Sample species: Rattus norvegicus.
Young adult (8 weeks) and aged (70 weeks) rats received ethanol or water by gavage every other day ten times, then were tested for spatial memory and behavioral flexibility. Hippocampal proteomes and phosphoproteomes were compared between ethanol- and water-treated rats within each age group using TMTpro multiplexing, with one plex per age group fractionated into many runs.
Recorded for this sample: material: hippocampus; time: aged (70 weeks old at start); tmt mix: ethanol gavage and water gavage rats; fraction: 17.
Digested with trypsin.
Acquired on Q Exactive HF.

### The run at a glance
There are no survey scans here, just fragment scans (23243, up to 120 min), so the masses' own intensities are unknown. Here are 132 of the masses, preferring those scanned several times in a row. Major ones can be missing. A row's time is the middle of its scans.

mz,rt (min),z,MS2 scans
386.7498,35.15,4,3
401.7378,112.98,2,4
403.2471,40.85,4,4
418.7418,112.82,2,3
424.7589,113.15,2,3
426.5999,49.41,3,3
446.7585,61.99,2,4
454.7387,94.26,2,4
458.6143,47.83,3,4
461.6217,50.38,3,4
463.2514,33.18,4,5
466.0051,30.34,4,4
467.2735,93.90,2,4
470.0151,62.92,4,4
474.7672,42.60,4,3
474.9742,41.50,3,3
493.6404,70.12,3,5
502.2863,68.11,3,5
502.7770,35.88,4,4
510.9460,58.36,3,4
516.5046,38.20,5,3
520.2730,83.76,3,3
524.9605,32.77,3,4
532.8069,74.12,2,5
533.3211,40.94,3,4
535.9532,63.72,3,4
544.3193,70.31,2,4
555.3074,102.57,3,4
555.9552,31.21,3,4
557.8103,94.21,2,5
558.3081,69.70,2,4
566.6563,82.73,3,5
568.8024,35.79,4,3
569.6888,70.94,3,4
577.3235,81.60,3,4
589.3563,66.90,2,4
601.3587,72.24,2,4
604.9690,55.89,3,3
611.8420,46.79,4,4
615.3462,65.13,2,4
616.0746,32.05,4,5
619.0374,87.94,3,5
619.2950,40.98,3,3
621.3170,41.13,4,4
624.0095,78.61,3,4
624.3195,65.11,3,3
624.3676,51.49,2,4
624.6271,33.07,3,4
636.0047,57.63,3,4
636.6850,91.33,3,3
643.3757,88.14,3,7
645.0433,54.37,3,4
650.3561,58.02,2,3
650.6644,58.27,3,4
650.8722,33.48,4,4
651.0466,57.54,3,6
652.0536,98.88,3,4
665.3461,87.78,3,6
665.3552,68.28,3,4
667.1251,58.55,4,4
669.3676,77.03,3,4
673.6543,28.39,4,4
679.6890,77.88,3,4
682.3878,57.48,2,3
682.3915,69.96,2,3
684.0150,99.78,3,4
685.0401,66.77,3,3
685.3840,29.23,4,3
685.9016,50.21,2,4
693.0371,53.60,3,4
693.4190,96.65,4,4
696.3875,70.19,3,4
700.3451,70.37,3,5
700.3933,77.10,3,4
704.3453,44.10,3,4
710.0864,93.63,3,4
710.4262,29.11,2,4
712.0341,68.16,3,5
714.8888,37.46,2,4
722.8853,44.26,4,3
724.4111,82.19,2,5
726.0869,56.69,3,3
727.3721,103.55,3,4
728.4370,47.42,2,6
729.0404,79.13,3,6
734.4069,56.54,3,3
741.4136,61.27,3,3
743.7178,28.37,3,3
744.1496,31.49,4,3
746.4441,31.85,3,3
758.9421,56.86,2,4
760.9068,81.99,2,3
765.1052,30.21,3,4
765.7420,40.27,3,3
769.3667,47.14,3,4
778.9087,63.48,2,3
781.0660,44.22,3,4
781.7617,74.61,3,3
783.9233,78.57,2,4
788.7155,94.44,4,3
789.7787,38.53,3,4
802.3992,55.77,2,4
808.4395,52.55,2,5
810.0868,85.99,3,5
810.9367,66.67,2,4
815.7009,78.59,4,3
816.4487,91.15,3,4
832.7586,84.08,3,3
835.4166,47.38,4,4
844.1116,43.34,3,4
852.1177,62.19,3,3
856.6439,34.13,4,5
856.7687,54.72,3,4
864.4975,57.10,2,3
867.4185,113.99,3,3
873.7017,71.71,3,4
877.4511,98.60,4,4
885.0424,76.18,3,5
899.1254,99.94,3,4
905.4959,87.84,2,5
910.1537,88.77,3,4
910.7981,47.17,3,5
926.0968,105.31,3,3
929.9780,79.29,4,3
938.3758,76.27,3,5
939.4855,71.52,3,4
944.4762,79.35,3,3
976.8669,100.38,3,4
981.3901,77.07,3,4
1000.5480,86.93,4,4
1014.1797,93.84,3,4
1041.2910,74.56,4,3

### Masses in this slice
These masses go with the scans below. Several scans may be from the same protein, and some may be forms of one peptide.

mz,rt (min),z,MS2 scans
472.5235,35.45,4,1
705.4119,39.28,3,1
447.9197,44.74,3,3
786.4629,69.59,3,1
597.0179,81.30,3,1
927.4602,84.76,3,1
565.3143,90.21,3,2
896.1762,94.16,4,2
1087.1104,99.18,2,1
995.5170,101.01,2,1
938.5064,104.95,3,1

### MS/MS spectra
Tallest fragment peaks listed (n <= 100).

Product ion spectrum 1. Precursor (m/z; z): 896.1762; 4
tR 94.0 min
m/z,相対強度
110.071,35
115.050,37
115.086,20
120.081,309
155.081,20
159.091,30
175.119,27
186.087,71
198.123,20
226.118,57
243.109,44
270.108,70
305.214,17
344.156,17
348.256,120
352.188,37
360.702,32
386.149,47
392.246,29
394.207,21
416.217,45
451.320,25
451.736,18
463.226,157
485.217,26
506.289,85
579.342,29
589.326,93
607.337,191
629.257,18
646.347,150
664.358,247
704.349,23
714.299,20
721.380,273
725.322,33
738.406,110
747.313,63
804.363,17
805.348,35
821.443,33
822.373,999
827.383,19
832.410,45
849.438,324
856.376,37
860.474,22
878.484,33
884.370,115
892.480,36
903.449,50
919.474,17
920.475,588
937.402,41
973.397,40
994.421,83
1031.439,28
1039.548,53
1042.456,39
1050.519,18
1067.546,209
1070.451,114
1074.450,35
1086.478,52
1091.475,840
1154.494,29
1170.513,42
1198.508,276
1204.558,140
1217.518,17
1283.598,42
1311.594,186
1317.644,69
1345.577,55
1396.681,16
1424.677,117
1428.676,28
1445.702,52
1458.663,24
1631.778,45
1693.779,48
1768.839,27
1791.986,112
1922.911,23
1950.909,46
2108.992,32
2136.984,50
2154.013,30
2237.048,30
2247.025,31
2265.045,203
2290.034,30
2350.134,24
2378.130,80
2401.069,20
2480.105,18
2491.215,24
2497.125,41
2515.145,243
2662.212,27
Sequence: (+304.21)-SNTGGQAFPQC(+57.02)VFDHWQILPGDPFDNSSR (99%)
Explained peaks:
y1	175.119
y4	463.226
y6	725.322
y7	822.373
y8	937.402
y9	994.421
y10	1091.475
y11	1204.558
y12	1317.644
y13	1445.702
y14	1631.778
y15	1768.839
y19	2290.034
y21	2515.145
y22	2662.212
b1	392.246
b2	506.289
b3	607.337
b4	664.358
b5	721.380
b6	849.438
b7	920.475
b8	1067.546
b15	1950.909
b16	2136.984
b17	2265.045
b18	2378.130
b19	2491.215
y7-H2O	804.363
y7-NH3	805.348
y10-NH3	1074.450
y13-NH3	1428.676
y20-NH3	2401.069
y21-H2O	2497.125
b3-H2O	589.326
b4-H2O	646.347
b5-NH3	704.349
b6-NH3	832.410
b7-NH3	903.449
b8-NH3	1050.519
b17-H2O	2247.025
a3	579.342
a6	821.443
a7	892.480
a8	1039.548
a15	1922.911
a16	2108.992
a17	2237.048
a18	2350.134
int(GG)	115.050
int(PG)	155.081
int(GQ)	186.087
int(PQ-CO)	198.123
int(PQ)	226.118
int(GGQ)	243.109
int(PGD)	270.108
int(TGGQ)	344.156
int(PQC(+57.02))	386.149
int(PQC(+57.02)V)	485.217
int(PGDPFD)	629.257
int(PQC(+57.02)VFD)	747.313
H immonium	110.071
F immonium	120.081
W immonium	159.091
tag ion	305.214

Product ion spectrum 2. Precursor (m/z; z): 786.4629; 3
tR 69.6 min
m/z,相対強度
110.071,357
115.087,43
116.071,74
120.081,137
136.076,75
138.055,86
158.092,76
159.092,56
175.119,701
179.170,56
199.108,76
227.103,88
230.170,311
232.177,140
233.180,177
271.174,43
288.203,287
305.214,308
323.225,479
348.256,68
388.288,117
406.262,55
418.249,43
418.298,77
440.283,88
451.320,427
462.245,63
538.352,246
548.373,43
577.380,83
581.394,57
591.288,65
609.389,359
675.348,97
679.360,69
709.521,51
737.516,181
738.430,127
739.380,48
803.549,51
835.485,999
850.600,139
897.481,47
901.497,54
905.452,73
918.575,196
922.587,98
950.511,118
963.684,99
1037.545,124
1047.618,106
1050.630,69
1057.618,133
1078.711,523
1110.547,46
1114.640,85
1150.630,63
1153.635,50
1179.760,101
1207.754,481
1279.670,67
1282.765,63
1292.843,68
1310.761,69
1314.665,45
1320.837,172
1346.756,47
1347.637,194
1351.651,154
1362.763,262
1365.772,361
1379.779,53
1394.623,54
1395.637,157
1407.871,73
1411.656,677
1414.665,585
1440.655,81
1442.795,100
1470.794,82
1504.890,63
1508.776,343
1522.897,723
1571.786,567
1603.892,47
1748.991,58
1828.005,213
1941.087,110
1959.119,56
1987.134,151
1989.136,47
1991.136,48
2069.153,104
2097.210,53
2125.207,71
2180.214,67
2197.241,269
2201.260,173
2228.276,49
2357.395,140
Sequence: (+304.21)-K(+304.21)LLDELSDPEASK(+304.21) (99%)
Explained peaks:
y1	451.320
y2	538.352
y3	609.389
y4	738.430
y5	835.485
y5 2+	418.249
y6	950.511
y7	1037.545
y8	1150.630
y9	1279.670
b1	737.516
b2	850.600
b3	963.684
b4	1078.711
b5	1207.754
b6	1320.837
b7	1407.871
b8	1522.897
b10	1748.991
b8-H2O	1504.890
a1	709.521
a5	1179.760
a6	1292.843
tag ion	305.214

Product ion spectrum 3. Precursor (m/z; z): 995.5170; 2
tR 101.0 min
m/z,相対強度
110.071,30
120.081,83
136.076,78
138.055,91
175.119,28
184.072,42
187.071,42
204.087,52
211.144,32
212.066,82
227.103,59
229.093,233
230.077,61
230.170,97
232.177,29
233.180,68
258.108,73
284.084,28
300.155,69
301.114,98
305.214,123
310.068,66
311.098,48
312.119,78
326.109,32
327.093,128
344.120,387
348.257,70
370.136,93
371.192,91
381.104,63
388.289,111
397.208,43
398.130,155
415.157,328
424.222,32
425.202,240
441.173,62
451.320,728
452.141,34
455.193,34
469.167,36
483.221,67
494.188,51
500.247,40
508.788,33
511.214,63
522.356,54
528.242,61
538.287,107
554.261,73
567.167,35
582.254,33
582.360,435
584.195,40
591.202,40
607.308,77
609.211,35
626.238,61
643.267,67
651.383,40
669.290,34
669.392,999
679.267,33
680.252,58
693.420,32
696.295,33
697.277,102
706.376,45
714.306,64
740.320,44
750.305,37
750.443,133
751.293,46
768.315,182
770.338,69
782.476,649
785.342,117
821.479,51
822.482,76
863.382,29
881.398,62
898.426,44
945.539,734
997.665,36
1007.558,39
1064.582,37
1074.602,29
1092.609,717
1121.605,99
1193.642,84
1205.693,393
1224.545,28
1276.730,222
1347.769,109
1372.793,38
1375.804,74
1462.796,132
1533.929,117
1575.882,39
Sequence: NNDALDAALFYLSMK(+304.21) (99%)
Explained peaks:
y1	451.320
y2	582.360
y3	669.392
y4	782.476
y5	945.539
y6	1092.609
y7	1205.693
y8	1276.730
y9	1347.769
y10	1462.796
y11	1575.882
b2	229.093
b3	344.120
b4	415.157
b5	528.242
b6	643.267
b7	714.306
b8	785.342
b9	898.426
y3-H2O	651.383
y6-H2O	1074.602
b2-NH3	212.066
b3-H2O	326.109
b3-NH3	327.093
b4-NH3	398.130
b5-NH3	511.214
b6-NH3	626.238
b7-H2O	696.295
b7-NH3	697.277
b8-NH3	768.315
b9-NH3	881.398
a5	500.247
int(DA)	187.071
int(ND)	230.077
int(DAA)	258.108
int(DAL)	300.155
int(NDA)	301.114
int(ALDA)	371.192
int(LFY)	424.222
F immonium	120.081
Y immonium	136.076
tag ion	305.214

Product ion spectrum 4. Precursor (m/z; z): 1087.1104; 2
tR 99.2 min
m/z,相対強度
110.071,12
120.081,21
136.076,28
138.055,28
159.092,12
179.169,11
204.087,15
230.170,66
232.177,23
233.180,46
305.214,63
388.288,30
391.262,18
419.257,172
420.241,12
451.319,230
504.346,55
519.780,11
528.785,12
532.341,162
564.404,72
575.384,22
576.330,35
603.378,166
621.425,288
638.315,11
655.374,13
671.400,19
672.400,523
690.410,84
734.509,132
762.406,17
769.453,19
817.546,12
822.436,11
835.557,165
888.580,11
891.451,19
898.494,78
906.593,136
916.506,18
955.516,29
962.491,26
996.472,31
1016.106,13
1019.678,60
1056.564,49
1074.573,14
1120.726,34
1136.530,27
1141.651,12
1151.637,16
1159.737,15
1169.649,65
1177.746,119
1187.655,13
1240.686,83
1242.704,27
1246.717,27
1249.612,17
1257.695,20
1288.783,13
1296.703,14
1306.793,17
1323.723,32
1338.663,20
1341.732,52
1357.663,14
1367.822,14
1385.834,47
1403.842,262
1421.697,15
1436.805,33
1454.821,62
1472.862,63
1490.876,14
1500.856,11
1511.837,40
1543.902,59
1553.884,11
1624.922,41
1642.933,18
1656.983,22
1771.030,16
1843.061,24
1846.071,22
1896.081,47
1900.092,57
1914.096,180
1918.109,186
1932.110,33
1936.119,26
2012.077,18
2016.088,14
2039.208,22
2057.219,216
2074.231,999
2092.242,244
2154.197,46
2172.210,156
Sequence: (+304.21)-NLAS(+79.97)PEGTLATLGLK(+304.21) (98%)
Explained peaks:
y1	451.319
y2	564.404
y3	621.425
y4	734.509
y5	835.557
y6	906.593
y7	1019.678
y8	1120.726
y9	1177.746
y10	1306.793
y11	1403.842
b1	419.257
b2	532.341
b3	603.378
b6	996.472
b10	1338.663
y5-H2O	817.546
y6-H2O	888.580
y9-H2O	1159.737
y10-H2O	1288.783
y11-H2O	1385.834
y12-H3PO4	1472.862
y13-H3PO4	1543.902
y14-H3PO4	1656.983
b4-H3PO4	672.400
b5-H3PO4	769.453
b6-H3PO4	898.494
b7-H3PO4	955.516
b8-H3PO4	1056.564
b8-H2O	1136.530
b9-H3PO4	1169.649
b9-H2O	1249.612
b10-H3PO4	1240.686
b11-H3PO4	1341.732
b11-H2O	1421.697
b12-H3PO4	1454.821
b13-H3PO4	1511.837
b14-H3PO4	1624.922
a1	391.262
a2	504.346
a3	575.384
tag ion	305.214

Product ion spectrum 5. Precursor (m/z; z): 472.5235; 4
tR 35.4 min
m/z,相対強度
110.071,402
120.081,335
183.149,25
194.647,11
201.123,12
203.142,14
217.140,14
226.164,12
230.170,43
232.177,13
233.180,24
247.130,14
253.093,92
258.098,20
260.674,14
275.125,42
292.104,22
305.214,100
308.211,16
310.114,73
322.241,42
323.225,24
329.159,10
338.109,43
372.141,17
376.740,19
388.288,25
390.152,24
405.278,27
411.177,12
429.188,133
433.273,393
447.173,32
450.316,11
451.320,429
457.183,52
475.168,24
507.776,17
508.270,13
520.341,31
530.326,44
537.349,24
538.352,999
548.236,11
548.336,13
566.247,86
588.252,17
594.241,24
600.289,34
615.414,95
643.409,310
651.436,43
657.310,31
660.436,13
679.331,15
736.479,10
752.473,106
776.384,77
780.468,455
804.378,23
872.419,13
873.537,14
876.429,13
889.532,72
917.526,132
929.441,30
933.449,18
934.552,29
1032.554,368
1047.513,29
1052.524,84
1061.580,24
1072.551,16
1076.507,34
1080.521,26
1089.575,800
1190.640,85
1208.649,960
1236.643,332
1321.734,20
Sequence: (+304.21)-QPIHHN(+0.98)GFISK(+304.21) (98%)
Explained peaks:
y1	451.320
y1 2+	226.164
y2	538.352
y3	651.436
b1	433.273
b2	530.326
b3	643.409
b4	780.468
b5	917.526
b6	1032.554
b7	1089.575
b8	1236.643
y2-H2O	520.341
y2-H2O 2+	260.674
b6-H2O 2+	507.776
b6-NH3 2+	508.270
b7-NH3	1072.551
a1	405.278
a3	615.414
a4	752.473
a5	889.532
a7	1061.580
a8	1208.649
int(IS)	201.123
int(HH-CO)	247.130
int(HN(+0.98))	253.093
int(HH)	275.125
int(HN(+0.98)G)	310.114
int(HHN(+0.98))	390.152
int(HHN(+0.98)G)	447.173
int(HN(+0.98)GF)	457.183
int(PIHHN(+0.98))	600.289
int(PIHHN(+0.98)G)	657.310
H immonium	110.071
F immonium	120.081
tag ion	305.214

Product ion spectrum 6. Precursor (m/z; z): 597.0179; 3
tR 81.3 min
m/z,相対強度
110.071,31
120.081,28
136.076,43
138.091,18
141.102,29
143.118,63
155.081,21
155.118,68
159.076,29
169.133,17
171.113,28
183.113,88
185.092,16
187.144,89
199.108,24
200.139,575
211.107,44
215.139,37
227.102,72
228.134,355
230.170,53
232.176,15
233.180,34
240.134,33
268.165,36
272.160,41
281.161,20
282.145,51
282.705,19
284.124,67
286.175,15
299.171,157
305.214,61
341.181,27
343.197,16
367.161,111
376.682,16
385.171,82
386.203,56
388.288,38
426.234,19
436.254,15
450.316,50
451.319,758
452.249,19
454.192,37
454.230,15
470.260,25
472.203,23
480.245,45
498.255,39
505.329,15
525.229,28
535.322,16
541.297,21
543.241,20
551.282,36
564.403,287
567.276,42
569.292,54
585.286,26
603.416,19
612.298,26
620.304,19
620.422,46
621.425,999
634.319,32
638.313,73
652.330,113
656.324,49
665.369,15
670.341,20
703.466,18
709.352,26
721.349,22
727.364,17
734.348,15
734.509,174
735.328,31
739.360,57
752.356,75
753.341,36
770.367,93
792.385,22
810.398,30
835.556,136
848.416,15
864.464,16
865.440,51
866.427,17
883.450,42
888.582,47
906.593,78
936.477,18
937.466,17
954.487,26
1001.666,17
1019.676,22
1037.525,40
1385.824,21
Relative to scan 4, the neutral mass is about 384.17 Da lighter. The peaks in common include that scan's y1, y2, y3, y4, y5, y6 and y7. Shifted by that mass: scan 4's b6 to 612.298, b10 to 954.487.
Sequence: NLASPEGTLATLGLK(+304.21) (99%)
Explained peaks:
y1	451.319
y2	564.403
y2 2+	282.705
y3	621.425
y4	734.509
y5	835.556
y6	906.593
y7	1019.676
b2	228.134
b3	299.171
b4	386.203
b6	612.298
b8	770.367
b9	883.450
b10	954.487
y3-H2O	603.416
y6-H2O	888.582
y7-H2O	1001.666
y11-H2O	1385.824
b2-NH3	211.107
b3-H2O	281.161
b3-NH3	282.145
b8-H2O	752.356
b8-NH3	753.341
b9-H2O	865.440
b9-NH3	866.427
b10-H2O	936.477
b10-NH3	937.466
b11-H2O	1037.525
a2	200.139
int(LG-CO)	143.118
int(AS)	159.076
int(LG)	171.113
int(SP)	185.092
int(TL-CO)	187.144
int(PE-CO)	199.108
int(TL)	215.139
int(PE)	227.102
int(TLA-H2O)	268.165
int(LAS)	272.160
int(PEG)	284.124
int(TLA)	286.175
int(GTLA)	343.197
int(ASPE)	385.171
int(PEGTL)	498.255
int(PEGTLA)	569.292
tag ion	305.214

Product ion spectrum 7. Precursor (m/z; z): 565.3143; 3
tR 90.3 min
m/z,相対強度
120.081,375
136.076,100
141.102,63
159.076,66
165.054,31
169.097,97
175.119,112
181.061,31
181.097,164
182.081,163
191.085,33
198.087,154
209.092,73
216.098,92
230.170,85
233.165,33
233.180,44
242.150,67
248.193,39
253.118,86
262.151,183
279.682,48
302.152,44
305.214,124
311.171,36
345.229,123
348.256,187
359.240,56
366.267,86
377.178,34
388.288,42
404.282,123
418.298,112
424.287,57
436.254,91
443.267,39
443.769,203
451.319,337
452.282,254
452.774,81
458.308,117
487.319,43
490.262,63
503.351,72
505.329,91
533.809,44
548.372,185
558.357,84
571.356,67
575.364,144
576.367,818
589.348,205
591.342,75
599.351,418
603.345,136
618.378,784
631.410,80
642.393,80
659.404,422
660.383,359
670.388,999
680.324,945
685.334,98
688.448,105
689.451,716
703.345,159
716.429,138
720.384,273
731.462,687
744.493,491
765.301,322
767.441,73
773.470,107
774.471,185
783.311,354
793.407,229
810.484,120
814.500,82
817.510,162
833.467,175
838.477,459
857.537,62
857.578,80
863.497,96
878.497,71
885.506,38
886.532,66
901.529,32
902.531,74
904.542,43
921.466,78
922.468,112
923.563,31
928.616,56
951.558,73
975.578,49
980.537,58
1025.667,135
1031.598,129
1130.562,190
Sequence: (+304.21)-MEDIQLAMVIAR (90%)
Explained peaks:
y1	175.119
y3	359.240
y4	458.308
y5	589.348
y6	660.383
y7	773.470
y8	901.529
b1	436.254
b3	680.324
b4	793.407
b5	921.466
tag ion	305.214

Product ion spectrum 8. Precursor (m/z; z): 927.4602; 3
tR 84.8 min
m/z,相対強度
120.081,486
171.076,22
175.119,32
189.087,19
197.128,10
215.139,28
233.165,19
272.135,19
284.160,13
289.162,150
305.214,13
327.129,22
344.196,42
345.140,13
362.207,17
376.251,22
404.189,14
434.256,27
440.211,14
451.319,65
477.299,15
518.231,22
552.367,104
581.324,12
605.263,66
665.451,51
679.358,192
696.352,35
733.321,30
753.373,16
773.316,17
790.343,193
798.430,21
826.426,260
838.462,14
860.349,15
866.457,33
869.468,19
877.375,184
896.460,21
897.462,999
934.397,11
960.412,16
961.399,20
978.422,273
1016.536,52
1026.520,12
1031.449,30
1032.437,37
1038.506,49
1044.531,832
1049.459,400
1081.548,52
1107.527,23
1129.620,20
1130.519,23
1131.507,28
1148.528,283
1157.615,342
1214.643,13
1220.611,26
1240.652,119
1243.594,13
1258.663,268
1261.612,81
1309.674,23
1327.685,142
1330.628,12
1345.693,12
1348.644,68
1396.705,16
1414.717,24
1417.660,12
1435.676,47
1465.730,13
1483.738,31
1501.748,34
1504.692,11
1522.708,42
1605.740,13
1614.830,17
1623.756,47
Sequence: (+304.21)-ATSDFAFITSSSLVATSGQSNDNR (99%)
Explained peaks:
y1	175.119
y2	289.162
y3	404.189
y4	518.231
y5	605.263
y6	733.321
y7	790.343
y8	877.375
y9	978.422
y10	1049.459
y11	1148.528
y12	1261.612
y13	1348.644
y14	1435.676
y15	1522.708
y16	1623.756
b1	376.251
b2	477.299
b4	679.358
b5	826.426
b6	897.462
b7	1044.531
b8	1157.615
b9	1258.663
b10	1345.693
y2-NH3	272.135
y7-NH3	773.316
y8-NH3	860.349
y9-H2O	960.412
y9-NH3	961.399
y10-H2O	1031.449
y10-NH3	1032.437
y11-H2O	1130.519
y11-NH3	1131.507
y12-H2O	1243.594
y13-H2O	1330.628
y14-H2O	1417.660
y15-H2O	1504.692
y16-H2O	1605.740
b7-H2O	1026.520
b9-H2O	1240.652
b10-H2O	1327.685
b11-H2O	1414.717
b12-H2O	1501.748
b13-H2O	1614.830
a5	798.430
a6	869.468
a7	1016.536
a8	1129.620
int(TS-H2O)	171.076
int(TS)	189.087
int(IT-H2O)	197.128
int(IT)	215.139
int(FIT-H2O)	344.196
int(FIT)	362.207
F immonium	120.081
tag ion	305.214

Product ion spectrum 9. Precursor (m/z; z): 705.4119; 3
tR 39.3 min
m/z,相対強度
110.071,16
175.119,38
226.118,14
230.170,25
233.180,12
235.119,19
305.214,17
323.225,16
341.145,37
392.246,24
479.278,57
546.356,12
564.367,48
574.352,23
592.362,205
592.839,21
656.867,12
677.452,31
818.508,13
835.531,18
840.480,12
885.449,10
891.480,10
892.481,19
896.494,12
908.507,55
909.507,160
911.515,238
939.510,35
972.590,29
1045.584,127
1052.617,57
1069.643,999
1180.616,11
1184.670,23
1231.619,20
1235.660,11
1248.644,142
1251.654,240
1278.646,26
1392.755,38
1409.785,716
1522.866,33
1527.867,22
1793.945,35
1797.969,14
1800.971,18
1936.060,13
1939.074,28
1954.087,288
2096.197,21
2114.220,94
Sequence: (+304.21)-SSIIPQDPHEVK(+304.21)R (99%)
Explained peaks:
y1	175.119
y4	835.531
y5	972.590
y6	1069.643
y7	1184.670
y7 2+	592.839
y8 2+	656.867
y9	1409.785
y10	1522.866
b1	392.246
b2	479.278
b3	592.362
b7	1045.584
y4-NH3	818.508
y6-NH3	1052.617
y9-NH3	1392.755
b3-H2O	574.352
a3	564.367
precursor	2114.220
int(PQ)	226.118
int(PH)	235.119
int(PQD)	341.145
H immonium	110.071
tag ion	305.214

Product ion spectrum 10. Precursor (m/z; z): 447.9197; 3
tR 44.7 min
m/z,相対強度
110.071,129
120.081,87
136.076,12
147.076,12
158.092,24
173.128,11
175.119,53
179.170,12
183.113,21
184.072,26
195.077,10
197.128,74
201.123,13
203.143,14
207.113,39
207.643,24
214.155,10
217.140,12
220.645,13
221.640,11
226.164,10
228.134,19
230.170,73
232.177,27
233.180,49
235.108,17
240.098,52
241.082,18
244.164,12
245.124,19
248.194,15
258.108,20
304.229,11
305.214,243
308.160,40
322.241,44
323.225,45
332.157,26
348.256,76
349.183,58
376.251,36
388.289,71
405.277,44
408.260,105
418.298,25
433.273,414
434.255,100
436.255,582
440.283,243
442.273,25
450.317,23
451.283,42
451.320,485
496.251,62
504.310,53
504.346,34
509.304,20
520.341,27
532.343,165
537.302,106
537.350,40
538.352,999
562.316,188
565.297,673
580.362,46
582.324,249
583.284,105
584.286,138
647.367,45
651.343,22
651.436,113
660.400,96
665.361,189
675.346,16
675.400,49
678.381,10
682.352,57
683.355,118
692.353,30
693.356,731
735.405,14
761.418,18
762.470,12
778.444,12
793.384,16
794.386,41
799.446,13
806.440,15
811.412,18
Sequence: (+304.21)-QVQVSFSSR (99%)
Explained peaks:
y1	175.119
y3	349.183
y4	496.251
y5	583.284
y6	682.352
b1	433.273
b2	532.343
b3	660.400
y1-NH3	158.092
y2-NH3	245.124
y3-NH3	332.157
y7-NH3	793.384
a1	405.277
a2	504.346
F immonium	120.081
tag ion	305.214

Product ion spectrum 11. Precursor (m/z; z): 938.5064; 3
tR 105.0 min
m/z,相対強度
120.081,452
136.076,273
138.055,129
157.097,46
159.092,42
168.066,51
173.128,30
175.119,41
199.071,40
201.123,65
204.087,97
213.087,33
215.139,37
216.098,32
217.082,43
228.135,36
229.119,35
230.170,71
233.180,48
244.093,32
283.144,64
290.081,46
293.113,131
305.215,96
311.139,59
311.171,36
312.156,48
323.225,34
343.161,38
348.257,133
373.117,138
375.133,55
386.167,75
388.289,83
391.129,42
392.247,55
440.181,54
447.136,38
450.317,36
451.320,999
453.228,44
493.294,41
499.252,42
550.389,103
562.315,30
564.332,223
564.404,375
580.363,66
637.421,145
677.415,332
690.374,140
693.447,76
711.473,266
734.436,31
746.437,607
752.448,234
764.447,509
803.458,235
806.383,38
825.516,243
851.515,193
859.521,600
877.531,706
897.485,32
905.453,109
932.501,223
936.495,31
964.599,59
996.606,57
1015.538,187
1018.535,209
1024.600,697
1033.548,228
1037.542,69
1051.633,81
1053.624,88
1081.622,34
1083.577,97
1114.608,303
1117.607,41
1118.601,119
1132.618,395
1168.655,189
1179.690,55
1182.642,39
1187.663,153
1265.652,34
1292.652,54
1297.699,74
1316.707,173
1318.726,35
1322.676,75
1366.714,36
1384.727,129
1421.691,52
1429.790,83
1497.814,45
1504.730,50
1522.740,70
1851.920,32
Sequence: (+304.21)-STAISLFYELSEN(+0.98)DLNFIK(+304.21) (99%)
Explained peaks:
y1	451.320
y2	564.404
y3	711.473
y4	825.516
y6	1053.624
y7	1168.655
y8	1297.699
y9	1384.727
y10	1497.814
b1	392.247
b2	493.294
b3	564.332
b4	677.415
b5	764.447
b6	877.531
b7	1024.600
b8	1187.663
b9	1316.707
b10	1429.790
y9-H2O	1366.714
b5-H2O	746.437
b6-H2O	859.521
a7	996.606
precursor-H2O 3+	932.501
int(IS-CO)	173.128
int(SE-H2O)	199.071
int(IS)	201.123
int(SE)	217.082
int(LN)	228.135
int(DL)	229.119
int(FY-CO)	283.144
int(YE)	293.113
int(FY)	311.139
int(DLN)	343.161
int(FYE)	440.181
int(SEN(+0.98)D)	447.136
F immonium	120.081
Y immonium	136.076
tag ion	305.215

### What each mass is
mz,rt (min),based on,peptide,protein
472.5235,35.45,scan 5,(+304.21)-QPIHHN(+0.98)GFISK(+304.21),Dmxl2
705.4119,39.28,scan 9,(+304.21)-SSIIPQDPHEVK(+304.21)R,Dmxl2
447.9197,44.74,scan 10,(+304.21)-QVQVSFSSR,Dmxl2
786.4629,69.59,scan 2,(+304.21)-K(+304.21)LLDELSDPEASK(+304.21),Dmxl2
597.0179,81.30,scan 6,NLASPEGTLATLGLK(+304.21),Dmxl2
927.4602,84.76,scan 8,(+304.21)-ATSDFAFITSSSLVATSGQSNDNR,Dmxl2
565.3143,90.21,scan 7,(+304.21)-MEDIQLAMVIAR,Dmxl2
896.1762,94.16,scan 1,(+304.21)-SNTGGQAFPQC(+57.02)VFDHWQILPGDPFDNSSR,Eef2
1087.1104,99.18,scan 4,(+304.21)-NLAS(+79.97)PEGTLATLGLK(+304.21),Dmxl2
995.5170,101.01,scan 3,NNDALDAALFYLSMK(+304.21),Dmxl2
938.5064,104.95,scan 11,(+304.21)-STAISLFYELSEN(+0.98)DLNFIK(+304.21),Eef2

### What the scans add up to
- Scans 1 and 11: 2 peptides of Elongation factor 2 (Eef2, P05197). These scans cover residues 72-90 and 802-830 of its 858 residues.
- Scans 2, 3, 4, 5, 6, 7, 8, 9 and 10: 8 peptides of Dmx-like 2 (Dmxl2, A0A8I5ZMW1). These scans cover residues 205-217, 537-545, 801-813, 1090-1100, 1661-1675, 1746-1757, 1855-1869 and 2853-2876 of its 3035 residues.